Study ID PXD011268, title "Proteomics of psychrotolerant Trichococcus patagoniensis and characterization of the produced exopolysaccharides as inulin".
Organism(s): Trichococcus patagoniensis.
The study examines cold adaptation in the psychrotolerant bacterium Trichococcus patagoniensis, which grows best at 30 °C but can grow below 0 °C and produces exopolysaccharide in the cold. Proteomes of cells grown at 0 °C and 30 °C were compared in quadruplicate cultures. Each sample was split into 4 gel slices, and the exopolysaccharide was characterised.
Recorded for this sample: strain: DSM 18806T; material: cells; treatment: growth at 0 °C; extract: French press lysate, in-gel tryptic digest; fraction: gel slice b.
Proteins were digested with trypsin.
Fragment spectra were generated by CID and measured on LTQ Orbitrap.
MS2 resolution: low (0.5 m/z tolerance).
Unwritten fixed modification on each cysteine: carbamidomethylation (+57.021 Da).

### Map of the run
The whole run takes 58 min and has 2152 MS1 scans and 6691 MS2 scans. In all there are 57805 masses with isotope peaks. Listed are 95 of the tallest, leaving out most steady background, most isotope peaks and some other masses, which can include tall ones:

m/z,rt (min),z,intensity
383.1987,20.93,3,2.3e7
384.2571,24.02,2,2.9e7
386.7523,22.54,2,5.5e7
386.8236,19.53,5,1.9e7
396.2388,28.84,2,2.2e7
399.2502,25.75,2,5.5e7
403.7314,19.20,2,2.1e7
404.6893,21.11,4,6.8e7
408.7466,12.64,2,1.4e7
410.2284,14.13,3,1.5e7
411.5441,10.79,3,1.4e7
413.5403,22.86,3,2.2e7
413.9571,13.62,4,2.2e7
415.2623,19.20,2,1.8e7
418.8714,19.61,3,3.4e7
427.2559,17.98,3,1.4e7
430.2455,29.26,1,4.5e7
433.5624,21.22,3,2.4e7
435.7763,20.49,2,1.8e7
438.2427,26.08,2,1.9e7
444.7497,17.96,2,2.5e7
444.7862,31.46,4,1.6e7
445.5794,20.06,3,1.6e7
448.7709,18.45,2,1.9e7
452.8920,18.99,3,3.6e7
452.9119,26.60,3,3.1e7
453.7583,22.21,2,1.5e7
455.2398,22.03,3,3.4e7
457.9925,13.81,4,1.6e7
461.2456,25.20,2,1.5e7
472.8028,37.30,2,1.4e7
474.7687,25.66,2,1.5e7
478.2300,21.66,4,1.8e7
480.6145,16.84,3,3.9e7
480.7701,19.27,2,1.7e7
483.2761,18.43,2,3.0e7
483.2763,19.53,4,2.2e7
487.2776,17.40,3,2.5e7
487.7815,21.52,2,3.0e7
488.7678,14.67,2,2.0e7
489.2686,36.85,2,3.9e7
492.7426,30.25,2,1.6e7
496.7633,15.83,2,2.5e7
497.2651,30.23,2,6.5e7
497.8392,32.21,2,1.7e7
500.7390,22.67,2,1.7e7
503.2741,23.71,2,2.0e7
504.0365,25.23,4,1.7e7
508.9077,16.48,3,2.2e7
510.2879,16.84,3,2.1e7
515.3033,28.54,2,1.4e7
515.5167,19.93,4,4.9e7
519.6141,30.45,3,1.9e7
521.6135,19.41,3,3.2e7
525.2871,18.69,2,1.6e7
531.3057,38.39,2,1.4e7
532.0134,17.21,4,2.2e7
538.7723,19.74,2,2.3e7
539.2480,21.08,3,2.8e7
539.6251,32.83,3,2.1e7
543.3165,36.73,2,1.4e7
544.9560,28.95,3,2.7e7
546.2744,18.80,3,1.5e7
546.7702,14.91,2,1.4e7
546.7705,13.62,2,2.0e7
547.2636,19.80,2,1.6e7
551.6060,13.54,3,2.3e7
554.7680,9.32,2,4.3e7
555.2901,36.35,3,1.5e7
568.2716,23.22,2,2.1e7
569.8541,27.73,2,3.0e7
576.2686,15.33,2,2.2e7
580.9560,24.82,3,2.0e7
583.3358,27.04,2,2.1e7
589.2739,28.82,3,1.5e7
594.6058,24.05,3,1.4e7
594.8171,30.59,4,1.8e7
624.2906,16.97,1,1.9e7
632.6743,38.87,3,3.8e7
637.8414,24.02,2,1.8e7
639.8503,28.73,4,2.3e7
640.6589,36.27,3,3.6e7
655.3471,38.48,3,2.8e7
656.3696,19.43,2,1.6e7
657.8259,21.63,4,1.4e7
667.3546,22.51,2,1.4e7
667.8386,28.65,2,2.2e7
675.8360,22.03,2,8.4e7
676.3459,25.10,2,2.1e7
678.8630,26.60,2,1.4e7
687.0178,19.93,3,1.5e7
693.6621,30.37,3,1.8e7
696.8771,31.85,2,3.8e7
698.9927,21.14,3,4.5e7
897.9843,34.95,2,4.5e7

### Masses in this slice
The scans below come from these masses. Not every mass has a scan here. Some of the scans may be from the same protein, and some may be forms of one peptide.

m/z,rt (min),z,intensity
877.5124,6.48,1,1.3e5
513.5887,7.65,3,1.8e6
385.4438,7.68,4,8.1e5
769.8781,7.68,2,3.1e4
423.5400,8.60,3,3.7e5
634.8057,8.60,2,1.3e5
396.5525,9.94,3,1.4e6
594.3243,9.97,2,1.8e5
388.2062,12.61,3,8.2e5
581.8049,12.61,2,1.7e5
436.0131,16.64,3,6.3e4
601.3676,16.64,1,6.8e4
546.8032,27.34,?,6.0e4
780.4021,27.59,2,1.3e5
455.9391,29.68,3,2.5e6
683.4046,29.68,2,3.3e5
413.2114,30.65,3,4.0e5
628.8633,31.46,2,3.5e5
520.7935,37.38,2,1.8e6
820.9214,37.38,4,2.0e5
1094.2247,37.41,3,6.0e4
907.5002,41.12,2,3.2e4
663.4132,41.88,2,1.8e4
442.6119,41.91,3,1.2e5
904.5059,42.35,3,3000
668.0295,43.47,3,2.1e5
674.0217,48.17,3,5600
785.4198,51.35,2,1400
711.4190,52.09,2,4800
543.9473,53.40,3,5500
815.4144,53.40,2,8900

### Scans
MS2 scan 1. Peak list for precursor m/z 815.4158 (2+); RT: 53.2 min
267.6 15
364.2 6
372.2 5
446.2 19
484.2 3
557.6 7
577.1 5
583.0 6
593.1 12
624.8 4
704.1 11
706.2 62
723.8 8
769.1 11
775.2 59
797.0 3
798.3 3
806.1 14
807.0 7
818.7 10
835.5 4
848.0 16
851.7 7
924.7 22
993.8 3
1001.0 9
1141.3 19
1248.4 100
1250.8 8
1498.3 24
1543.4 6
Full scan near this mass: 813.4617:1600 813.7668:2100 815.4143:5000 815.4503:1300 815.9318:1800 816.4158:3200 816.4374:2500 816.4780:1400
Fragment assignments:
1248.4,y11
706.2,b6
446.2,y4-H2O
806.1,p-H2O²⁺
593.1,b5
364.2,b3-H2O
577.1,y5
624.8,y11²⁺
835.5,b7-H2O
Likeliest peptide: MSYPNLFSIISETK, probability 90%

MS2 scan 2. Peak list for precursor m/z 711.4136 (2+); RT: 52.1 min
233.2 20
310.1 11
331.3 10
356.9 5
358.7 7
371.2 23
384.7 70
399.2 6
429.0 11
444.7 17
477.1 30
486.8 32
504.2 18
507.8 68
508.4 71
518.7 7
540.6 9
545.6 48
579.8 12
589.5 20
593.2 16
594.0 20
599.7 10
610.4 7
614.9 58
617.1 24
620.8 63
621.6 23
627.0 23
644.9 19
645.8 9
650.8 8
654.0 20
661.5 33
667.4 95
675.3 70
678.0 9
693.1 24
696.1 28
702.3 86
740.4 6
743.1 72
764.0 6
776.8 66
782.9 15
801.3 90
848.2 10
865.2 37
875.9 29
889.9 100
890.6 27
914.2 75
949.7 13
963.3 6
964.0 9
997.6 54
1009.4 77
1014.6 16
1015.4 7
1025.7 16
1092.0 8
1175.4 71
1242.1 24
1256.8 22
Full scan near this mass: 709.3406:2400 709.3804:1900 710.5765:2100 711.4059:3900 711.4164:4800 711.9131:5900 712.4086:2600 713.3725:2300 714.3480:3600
Fragment assignments:
801.3,b8
914.2,b9
1175.4,y11
508.4,y4
890.6,y8
504.2,a5
Likeliest peptide: VFGDLIGVLTLM[Oxidation]K, probability 99%

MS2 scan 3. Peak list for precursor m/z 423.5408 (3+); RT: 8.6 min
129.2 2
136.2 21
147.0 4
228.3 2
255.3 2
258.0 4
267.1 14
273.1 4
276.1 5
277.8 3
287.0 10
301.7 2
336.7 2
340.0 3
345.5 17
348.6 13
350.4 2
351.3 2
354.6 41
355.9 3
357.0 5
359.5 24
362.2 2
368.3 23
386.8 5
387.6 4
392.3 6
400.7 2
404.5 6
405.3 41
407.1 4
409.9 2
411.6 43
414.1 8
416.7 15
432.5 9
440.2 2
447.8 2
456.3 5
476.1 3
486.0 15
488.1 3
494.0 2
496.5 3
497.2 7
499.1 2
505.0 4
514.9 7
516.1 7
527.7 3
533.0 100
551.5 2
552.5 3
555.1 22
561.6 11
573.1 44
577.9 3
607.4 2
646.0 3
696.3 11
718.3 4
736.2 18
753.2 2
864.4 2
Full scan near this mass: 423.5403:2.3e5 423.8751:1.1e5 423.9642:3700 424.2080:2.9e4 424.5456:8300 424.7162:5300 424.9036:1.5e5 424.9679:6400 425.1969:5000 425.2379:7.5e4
Fragment assignments:
533.0,y4
573.1,b5
405.3,y3
359.5,b6-H2O²⁺
368.3,b6²⁺
555.1,b5-H2O
136.2,imm. Y
736.2,b6
486.0,b4
267.1,y4²⁺
348.6,y5²⁺
561.6,b9²⁺ or y9-H2O²⁺
696.3,y5
287.0,b5²⁺
432.5,b7²⁺
497.2,b8²⁺
392.3,y6²⁺
357.0,b3
276.1,y2
147.0,y1
Likeliest peptide: KVEESYQEEK, probability 99%

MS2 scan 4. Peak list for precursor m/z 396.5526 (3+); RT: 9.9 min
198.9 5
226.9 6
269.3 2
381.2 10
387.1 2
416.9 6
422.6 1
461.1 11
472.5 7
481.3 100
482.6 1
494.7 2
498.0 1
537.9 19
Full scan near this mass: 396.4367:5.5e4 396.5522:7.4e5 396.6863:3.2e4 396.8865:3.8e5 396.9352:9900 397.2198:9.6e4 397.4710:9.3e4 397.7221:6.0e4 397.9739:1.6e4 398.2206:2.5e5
Fragment assignments:
481.3,y8²⁺
537.9,y9²⁺
472.5,y8-H2O²⁺
226.9,b2
416.9,y7²⁺
Likeliest peptide: LLESAQENRK, probability 90%

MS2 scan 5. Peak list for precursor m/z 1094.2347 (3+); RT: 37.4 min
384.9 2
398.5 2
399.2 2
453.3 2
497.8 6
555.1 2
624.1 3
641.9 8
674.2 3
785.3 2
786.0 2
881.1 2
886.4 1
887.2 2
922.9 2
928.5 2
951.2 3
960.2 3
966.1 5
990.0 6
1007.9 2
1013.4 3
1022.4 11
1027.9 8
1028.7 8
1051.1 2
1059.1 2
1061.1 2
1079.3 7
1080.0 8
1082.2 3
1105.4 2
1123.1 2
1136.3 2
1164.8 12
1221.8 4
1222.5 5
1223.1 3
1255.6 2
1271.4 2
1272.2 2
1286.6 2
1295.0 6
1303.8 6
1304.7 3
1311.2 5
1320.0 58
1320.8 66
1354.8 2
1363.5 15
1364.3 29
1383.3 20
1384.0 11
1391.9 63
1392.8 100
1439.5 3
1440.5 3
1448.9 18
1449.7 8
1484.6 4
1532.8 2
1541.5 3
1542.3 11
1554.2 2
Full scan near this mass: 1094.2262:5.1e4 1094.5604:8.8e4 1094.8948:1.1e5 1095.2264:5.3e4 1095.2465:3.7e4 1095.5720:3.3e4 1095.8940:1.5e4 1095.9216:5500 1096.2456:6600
Fragment assignments:
1391.9,y28²⁺
1320.0,y26²⁺
1383.3,y28-H2O²⁺
1448.9,y29²⁺
1363.5,y27²⁺
1164.8,y23²⁺
1022.4,y31-H2O³⁺
990.0,y30³⁺
1311.2,y26-H2O²⁺
1484.6,y30²⁺
674.2,y6
1013.4,b21²⁺
951.2,y18²⁺
1255.6,y12
1136.3,y22²⁺
Likeliest peptide: VVDALGSPVDGLGSIETTGTRPVENAAPGVMDR, probability 99%

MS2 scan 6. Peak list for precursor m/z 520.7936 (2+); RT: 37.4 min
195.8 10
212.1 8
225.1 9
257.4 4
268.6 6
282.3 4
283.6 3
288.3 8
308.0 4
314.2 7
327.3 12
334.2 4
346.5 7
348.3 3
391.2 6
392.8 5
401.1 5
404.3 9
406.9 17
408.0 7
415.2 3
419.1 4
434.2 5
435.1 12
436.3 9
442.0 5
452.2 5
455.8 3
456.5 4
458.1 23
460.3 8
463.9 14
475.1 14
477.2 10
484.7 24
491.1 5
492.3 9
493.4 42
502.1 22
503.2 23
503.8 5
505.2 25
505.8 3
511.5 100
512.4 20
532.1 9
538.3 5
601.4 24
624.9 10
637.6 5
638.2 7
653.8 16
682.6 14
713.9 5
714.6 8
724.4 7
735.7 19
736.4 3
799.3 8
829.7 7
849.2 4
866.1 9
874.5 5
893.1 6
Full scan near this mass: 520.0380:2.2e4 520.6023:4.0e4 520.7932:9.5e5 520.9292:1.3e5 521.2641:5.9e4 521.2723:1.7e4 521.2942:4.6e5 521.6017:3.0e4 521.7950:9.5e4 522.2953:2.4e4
Fragment assignments:
493.4,b5-H2O
601.4,y5
463.9,y8²⁺
327.3,b3
714.6,y6
288.3,y2
212.1,b2
829.7,y7
736.4,b7-NH3
Likeliest peptide: NPDIAELLR, probability 99%

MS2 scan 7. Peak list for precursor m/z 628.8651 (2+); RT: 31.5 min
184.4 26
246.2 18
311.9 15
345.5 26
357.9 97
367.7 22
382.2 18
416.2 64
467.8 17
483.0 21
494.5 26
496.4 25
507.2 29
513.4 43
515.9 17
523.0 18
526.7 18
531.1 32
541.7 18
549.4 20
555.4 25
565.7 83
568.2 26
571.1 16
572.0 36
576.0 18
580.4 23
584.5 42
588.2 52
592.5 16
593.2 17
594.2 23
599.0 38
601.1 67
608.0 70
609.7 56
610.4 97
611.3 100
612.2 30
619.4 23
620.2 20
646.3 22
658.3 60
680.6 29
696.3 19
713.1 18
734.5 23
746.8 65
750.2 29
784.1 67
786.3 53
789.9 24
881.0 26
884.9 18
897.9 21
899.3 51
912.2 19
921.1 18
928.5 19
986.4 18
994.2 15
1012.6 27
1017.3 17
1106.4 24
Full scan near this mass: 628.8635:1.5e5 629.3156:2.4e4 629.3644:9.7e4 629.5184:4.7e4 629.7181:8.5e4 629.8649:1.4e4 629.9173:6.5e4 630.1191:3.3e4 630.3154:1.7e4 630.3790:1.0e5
Fragment assignments:
357.9,b3
784.1,b7
601.1,y5
658.3,y6
786.3,y7
899.3,y8
599.0,b5
1012.6,y9
994.2,b9-NH3
Likeliest peptide: MILLQGQNLAR, probability 99%

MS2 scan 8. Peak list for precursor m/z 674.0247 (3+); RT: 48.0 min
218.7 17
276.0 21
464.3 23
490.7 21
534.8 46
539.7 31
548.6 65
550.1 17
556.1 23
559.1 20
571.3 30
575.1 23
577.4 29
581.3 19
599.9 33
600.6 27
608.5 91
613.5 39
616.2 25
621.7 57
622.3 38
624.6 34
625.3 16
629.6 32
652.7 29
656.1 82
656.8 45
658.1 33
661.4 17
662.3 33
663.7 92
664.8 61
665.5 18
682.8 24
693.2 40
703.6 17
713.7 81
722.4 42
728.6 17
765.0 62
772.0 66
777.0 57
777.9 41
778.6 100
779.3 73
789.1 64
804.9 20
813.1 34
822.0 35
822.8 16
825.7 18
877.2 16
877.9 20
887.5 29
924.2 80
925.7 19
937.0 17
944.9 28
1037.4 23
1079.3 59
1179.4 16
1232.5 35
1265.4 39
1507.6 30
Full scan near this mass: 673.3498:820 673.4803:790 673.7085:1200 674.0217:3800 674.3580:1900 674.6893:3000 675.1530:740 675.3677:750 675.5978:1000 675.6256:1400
Fragment assignments:
778.6,b13²⁺
924.2,y8
772.0,b6
548.6,b9²⁺
777.0,y7
722.4,b12²⁺
622.3,b10²⁺
822.0,b14²⁺
624.6,y11²⁺
887.5,y15²⁺
616.2,y11-NH3²⁺ or y11-H2O²⁺
1037.4,y9
559.1,y5-H2O
665.5,b11²⁺
937.0,y16²⁺ or b16²⁺
Likeliest peptide: FVKM[Oxidation]SYPNLFSIISETK, probability 99%

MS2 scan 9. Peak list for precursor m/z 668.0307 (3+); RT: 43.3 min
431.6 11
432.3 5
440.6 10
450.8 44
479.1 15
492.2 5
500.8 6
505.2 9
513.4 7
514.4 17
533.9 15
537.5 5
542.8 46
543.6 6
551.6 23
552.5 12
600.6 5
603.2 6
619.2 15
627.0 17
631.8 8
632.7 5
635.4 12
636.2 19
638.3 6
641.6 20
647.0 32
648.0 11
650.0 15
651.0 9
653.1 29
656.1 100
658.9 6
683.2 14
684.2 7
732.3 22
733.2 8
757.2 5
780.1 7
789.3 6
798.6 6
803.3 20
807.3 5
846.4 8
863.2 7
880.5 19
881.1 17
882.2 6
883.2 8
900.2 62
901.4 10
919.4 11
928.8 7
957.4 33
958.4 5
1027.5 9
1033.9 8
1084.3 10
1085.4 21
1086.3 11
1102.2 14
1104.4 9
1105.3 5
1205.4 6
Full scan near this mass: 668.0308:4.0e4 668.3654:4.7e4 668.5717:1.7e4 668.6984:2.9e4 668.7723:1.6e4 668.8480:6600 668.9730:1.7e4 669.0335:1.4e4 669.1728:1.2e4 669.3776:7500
Fragment assignments:
900.2,y8
542.8,b10-H2O²⁺
450.8,y8²⁺
957.4,y9
551.6,b10²⁺
732.3,y6
1085.4,b10-NH3
803.3,y7
636.2,b12²⁺
881.1,y16²⁺
619.2,y5
479.1,y9²⁺
683.2,b13-H2O²⁺
1086.3,b10-NH3 13C
919.4,b17-H2O²⁺
1104.4,y10
733.2,y6 13C
1205.4,y11
603.2,y11²⁺
958.4,y9 13C
807.3,b15²⁺
1105.3,y10 13C
Likeliest peptide: QLLAHSFTFGPAIETLEK, probability 99%

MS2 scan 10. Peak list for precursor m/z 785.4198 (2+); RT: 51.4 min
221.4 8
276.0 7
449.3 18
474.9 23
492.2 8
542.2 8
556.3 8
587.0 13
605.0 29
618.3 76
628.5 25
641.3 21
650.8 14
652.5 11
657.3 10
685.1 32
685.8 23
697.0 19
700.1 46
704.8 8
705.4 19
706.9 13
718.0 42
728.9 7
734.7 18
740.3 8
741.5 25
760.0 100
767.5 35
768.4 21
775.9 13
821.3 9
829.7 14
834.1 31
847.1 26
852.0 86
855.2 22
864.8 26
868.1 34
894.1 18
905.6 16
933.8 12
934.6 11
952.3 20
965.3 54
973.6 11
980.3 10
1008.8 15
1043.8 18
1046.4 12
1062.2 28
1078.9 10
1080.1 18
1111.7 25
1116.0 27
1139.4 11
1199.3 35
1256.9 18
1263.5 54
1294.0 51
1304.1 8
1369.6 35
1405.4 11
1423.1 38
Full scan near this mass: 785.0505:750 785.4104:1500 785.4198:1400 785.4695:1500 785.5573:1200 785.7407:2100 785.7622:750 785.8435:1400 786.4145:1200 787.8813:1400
Fragment assignments:
852.0,y8
618.3,y6
965.3,y9
700.1,b7-H2O
718.0,b7
1369.6,y13
1199.3,y11
685.1,y13²⁺
605.0,b6
1062.2,b11-H2O
847.1,b8-H2O
628.5,y12²⁺
952.3,b9
587.0,b6-H2O
1405.4,b14-H2O
276.0,y2
Likeliest peptide: SILGSFLFSGADVEK, probability 99%

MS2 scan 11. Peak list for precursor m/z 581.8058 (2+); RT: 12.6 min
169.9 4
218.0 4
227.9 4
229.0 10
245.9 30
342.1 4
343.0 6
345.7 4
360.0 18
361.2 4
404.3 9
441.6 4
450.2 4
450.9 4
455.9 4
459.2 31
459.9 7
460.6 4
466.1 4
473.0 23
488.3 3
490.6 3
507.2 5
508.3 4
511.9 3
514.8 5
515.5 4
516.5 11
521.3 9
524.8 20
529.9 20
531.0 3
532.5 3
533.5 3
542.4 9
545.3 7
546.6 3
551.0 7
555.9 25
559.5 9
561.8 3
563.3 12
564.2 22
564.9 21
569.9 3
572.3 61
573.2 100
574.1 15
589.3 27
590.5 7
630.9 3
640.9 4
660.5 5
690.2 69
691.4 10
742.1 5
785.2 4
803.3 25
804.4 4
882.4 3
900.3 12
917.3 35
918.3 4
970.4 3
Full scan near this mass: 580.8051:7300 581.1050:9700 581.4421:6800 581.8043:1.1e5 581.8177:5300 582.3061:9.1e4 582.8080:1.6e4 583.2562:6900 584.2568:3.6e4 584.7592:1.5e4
Fragment assignments:
690.2,y6
572.3,p-H2O²⁺
917.3,y8
459.2,y8²⁺
245.9,b2
589.3,y5
803.3,y7
473.0,b4
524.8,y9²⁺
360.0,b3
900.3,y8-NH3
229.0,b2-NH3
404.3,y3
343.0,b3-NH3
742.1,b7-NH3
218.0,a2
918.3,y8 13C
227.9,b2-H2O
804.4,y7 13C
361.2,b3 13C
455.9,b4-NH3
785.2,y7-H2O
345.7,y6²⁺
342.1,b3-H2O
970.4,b9-H2O
Likeliest peptide: NMNLTGQTKR, probability 99%

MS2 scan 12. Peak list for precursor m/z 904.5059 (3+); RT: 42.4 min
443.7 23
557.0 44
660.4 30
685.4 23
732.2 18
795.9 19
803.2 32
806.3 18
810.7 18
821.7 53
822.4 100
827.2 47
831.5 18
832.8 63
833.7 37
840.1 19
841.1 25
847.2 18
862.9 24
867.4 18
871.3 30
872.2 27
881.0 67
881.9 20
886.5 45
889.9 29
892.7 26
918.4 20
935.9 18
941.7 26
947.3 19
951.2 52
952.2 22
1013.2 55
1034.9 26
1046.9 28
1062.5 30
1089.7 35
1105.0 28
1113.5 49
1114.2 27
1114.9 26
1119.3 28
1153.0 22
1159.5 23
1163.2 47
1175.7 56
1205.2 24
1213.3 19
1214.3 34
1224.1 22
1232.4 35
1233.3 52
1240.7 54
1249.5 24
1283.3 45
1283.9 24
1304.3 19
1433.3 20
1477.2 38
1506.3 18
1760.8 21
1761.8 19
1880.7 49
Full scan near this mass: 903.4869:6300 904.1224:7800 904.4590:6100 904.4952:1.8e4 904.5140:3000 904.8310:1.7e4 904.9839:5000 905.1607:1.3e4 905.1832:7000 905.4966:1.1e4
Fragment assignments:
881.0,y15²⁺
832.8,y14²⁺
1175.7,b21²⁺
1113.5,y19²⁺
1880.7,b17
1163.2,y20²⁺
1283.3,b23²⁺
1062.5,b19²⁺
1119.3,b20²⁺
1249.5,y22²⁺
685.4,y6-H2O
1760.8,y15
1761.8,y15 13C
831.5,y7
Likeliest peptide: TIATVDHNVPTEDIFNIKDLISKK, probability 90%

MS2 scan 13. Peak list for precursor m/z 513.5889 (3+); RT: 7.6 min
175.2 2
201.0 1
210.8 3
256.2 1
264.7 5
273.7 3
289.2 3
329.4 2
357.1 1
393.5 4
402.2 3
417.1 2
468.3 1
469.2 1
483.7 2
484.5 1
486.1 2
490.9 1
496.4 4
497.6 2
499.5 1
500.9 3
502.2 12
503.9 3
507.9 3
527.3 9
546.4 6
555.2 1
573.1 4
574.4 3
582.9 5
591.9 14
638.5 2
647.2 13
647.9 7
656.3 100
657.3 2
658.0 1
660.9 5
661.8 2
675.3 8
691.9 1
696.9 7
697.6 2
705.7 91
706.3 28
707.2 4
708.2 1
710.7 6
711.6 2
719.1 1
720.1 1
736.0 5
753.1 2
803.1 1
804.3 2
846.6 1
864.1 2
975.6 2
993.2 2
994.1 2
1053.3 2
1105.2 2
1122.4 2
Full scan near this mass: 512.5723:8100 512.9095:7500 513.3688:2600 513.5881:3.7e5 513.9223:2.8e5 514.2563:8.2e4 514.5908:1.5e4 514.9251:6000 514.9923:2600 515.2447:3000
Relative to scan 3, the neutral mass is about 270.14 Da heavier. Shared peaks include that scan's b5. Moved by the same mass, divided by the ion's charge: scan 3's y1 to 417.1 (y3 here), y2 to 546.4 (y4 here), y3 to 675.3 (y5 here), y4²⁺ to 402.2 (y6²⁺ here), y5²⁺ to 483.7 (y7²⁺ here).
Fragment assignments:
656.3,y10²⁺
705.7,y11²⁺
591.9,y9²⁺
647.2,y10-H2O²⁺
527.3,y8²⁺
675.3,y5
696.9,y11-H2O²⁺
546.4,y4
582.9,y9-H2O²⁺
573.1,b5
273.7,y4²⁺
289.2,y2
402.2,y6²⁺
417.1,y3
483.7,y7²⁺
1122.4,b9
Likeliest peptide: KVEESYQEEKNR, probability 99%

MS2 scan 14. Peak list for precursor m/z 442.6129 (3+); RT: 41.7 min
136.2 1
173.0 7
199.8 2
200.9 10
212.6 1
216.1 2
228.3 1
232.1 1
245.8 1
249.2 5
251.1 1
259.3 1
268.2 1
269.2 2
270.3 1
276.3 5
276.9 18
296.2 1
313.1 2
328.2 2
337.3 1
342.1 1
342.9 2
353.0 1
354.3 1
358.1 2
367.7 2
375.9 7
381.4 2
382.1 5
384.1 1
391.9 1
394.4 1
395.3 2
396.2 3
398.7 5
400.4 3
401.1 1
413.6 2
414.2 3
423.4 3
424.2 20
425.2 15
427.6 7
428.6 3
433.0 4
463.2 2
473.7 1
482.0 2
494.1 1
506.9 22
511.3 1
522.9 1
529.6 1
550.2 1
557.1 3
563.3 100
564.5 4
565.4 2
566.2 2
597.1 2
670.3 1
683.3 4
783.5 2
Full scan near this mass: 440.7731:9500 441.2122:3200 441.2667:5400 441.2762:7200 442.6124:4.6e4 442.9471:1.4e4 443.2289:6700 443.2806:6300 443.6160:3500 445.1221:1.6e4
Fragment assignments:
563.3,y10²⁺
506.9,y9²⁺
200.9,b2
173.0,a2
398.7,y7²⁺
683.3,y6
463.2,y8²⁺
Likeliest peptide: SIISEIPLLKGR, probability 99%

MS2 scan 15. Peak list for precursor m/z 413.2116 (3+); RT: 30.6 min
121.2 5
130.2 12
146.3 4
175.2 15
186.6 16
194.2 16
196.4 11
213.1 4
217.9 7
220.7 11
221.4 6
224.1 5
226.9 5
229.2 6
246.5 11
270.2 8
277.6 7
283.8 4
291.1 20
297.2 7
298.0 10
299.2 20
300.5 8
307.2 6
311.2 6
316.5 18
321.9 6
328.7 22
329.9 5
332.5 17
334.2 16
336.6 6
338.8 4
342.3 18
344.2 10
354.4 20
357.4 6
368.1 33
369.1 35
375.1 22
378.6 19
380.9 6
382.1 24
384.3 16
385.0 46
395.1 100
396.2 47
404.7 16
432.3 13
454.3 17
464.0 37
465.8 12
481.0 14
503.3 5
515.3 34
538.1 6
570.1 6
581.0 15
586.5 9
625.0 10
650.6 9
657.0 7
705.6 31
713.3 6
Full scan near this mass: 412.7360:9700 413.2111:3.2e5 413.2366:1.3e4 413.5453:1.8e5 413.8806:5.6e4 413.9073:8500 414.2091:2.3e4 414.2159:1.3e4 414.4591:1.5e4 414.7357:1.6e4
Fragment assignments: nothing assigned
Likeliest peptide: no peptide assigned

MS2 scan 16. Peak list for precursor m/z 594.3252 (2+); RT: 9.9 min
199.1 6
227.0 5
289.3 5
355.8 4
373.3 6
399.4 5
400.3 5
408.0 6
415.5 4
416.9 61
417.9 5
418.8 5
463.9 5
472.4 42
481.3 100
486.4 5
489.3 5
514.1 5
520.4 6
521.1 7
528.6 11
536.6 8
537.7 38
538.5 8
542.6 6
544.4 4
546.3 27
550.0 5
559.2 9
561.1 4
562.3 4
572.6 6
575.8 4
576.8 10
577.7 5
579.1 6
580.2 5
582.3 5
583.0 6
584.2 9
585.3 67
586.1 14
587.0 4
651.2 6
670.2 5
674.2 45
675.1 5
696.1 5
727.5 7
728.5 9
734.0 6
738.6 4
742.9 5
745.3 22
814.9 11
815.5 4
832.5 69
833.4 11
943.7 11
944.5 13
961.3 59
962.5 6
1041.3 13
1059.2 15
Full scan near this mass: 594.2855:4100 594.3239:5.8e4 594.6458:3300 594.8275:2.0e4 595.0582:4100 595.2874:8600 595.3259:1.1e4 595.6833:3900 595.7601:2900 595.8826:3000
Same neutral mass as scan 4, in a different charge state and at about the same time. Shared peaks include scan 4's b2, y8²⁺ and y9²⁺.
Fragment assignments:
481.3,y8²⁺
832.5,y7
585.3,p-H2O²⁺
416.9,y3 or y7²⁺
961.3,y8
674.2,y5
537.7,y9²⁺
546.3,y4
745.3,y6
944.5,y8-NH3
1041.3,b9
833.4,y7 13C
962.5,y8 13C
199.1,a2
373.3,y6²⁺
514.1,b5
227.0,b2
675.1,y5 13C
Likeliest peptide: LLESAQENRK, probability 99%

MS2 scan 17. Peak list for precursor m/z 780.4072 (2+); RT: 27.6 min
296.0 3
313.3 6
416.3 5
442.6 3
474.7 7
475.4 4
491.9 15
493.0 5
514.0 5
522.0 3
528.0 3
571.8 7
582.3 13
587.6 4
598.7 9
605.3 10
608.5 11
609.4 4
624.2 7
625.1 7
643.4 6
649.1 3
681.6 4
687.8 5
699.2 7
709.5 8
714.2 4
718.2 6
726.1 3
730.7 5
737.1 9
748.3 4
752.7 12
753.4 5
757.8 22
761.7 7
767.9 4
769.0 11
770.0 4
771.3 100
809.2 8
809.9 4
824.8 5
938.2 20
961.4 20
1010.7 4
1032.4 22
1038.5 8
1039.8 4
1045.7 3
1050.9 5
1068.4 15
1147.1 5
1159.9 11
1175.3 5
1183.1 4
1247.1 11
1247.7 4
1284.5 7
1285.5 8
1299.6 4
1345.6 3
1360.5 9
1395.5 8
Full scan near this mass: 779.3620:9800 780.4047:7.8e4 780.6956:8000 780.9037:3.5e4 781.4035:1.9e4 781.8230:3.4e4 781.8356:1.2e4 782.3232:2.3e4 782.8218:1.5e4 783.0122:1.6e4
Fragment assignments:
771.3,p-H2O²⁺
1032.4,y9
938.2,b9-NH3
961.4,y8
491.9,y4
1068.4,b10
582.3,b6-NH3
605.3,y5
1360.5,y12
1395.5,b13-H2O
624.2,y11²⁺
718.2,y6
493.0,y4 13C
714.2,b7
1247.7,y11
296.0,b3-NH3
528.0,b5
Likeliest peptide: QAISQADQLIDETK, probability 99%

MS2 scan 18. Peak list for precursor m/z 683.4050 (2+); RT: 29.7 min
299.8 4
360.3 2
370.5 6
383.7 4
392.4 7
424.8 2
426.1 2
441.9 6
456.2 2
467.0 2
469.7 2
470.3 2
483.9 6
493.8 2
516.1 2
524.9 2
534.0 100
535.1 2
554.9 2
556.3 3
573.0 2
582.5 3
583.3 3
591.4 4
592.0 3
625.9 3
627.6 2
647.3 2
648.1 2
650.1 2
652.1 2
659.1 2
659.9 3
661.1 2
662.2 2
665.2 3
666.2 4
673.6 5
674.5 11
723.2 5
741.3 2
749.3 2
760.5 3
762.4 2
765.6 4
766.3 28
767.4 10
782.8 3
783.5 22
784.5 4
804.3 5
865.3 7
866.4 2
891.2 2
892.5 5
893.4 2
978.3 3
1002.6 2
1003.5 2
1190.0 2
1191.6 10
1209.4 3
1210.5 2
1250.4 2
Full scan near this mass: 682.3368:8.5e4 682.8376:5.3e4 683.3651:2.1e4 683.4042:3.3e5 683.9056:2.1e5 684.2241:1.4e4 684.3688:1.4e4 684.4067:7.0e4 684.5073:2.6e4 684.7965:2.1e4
Fragment assignments:
534.0,y10²⁺
766.3,y7-NH3
783.5,y7
674.5,p-H2O²⁺
1191.6,b12
767.4,y7-NH3 13C
865.3,y8-NH3
483.9,b5
784.5,y7 13C
591.4,y11²⁺
866.4,y8-NH3 13C
456.2,a5
662.2,b7-H2O
516.1,y4
Likeliest peptide: ALDALVPIGRGQR, probability 99%

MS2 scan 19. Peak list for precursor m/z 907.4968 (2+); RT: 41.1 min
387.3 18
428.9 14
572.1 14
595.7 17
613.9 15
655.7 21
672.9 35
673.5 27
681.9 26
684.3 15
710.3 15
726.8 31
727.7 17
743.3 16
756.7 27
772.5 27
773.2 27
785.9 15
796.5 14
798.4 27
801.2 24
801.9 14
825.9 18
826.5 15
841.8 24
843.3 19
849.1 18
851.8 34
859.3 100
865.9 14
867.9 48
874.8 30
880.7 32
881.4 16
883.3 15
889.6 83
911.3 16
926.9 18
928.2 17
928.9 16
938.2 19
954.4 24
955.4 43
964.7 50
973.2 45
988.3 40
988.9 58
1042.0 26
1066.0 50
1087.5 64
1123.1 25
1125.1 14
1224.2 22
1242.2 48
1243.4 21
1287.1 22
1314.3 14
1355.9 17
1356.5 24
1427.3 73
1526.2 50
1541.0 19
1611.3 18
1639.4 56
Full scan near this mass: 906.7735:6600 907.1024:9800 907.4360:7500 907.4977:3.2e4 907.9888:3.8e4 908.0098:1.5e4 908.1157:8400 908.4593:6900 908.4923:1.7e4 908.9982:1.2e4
Fragment assignments:
859.3,y8
1427.3,b14
1087.5,y10
1242.2,b12
955.4,b9
988.3,y9
772.5,y7 or y14²⁺
1356.5,b13
801.2,y15²⁺
1243.4,b12 13C
938.2,b9-NH3
387.3,y3
710.3,b7-NH3
572.1,y5
Likeliest peptide: VIGQEEAVESVTNAVLR, probability 99%

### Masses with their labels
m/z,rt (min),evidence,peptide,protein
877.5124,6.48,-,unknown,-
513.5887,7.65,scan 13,KVEESYQEEKNR,ezrA
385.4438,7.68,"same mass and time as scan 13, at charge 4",KVEESYQEEKNR,ezrA
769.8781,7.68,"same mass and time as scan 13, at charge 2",KVEESYQEEKNR,ezrA
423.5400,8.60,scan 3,KVEESYQEEK,ezrA
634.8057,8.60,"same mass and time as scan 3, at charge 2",KVEESYQEEK,ezrA
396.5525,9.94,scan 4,LLESAQENRK,ezrA
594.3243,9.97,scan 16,LLESAQENRK,ezrA
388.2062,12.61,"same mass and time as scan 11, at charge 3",NMNLTGQTKR,ezrA
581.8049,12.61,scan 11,NMNLTGQTKR,ezrA
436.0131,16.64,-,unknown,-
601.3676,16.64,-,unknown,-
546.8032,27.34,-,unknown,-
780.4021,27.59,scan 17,QAISQADQLIDETK,ezrA
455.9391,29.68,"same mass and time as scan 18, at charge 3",ALDALVPIGRGQR,atpA
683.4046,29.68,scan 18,ALDALVPIGRGQR,atpA
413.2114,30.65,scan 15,unknown,-
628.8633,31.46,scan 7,MILLQGQNLAR,ATP-binding cassette subfamily F protein 3 (A0A2T5I8A9)
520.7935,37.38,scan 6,NPDIAELLR,argH
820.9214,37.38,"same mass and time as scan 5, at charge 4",VVDALGSPVDGLGSIETTGTRPVENAAPGVMDR,atpA
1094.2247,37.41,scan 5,VVDALGSPVDGLGSIETTGTRPVENAAPGVMDR,atpA
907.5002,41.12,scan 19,VIGQEEAVESVTNAVLR,clpB
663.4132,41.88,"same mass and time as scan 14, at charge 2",SIISEIPLLKGR,ATP-binding cassette subfamily F protein 3 (A0A2T5I8A9)
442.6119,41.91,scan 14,SIISEIPLLKGR,ATP-binding cassette subfamily F protein 3 (A0A2T5I8A9)
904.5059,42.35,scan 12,TIATVDHNVPTEDIFNIKDLISKK,leuC
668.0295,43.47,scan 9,QLLAHSFTFGPAIETLEK,ezrA
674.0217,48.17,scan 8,FVKM[Oxidation]SYPNLFSIISETK,atpA
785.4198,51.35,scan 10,SILGSFLFSGADVEK,ATP-binding cassette subfamily F protein 3 (A0A2T5I8A9)
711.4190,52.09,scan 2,VFGDLIGVLTLM[Oxidation]K,argH
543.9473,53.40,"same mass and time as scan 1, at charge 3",MSYPNLFSIISETK,atpA
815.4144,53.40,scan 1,MSYPNLFSIISETK,atpA

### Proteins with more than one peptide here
- Scans 1, 5, 8 and 18: 4 peptides of ATP synthase subunit alpha (atpA, A0A2T5IN56). These scans cover residues 107-139, 152-164 and 463-479 of its 503 residues.
- Scans 2 and 6: 2 peptides of Argininosuccinate lyase (argH, A0A2T5IPF2). These scans cover residues 285-293 and 299-311 of its 463 residues.
- Scans 3, 4, 9, 11, 13, 16 and 17: 6 peptides of Septation ring formation regulator EzrA (ezrA, A0A2T5IR57). These scans cover residues 56-65, 106-119, 132-141, 156-173 and 558-569 of its 572 residues.
- Scans 7, 10 and 14: 3 peptides of ATP-binding cassette subfamily F protein 3 (C8U37_1329, A0A2T5I8A9). These scans cover residues 1-11, 375-386 and 429-443 of its 651 residues.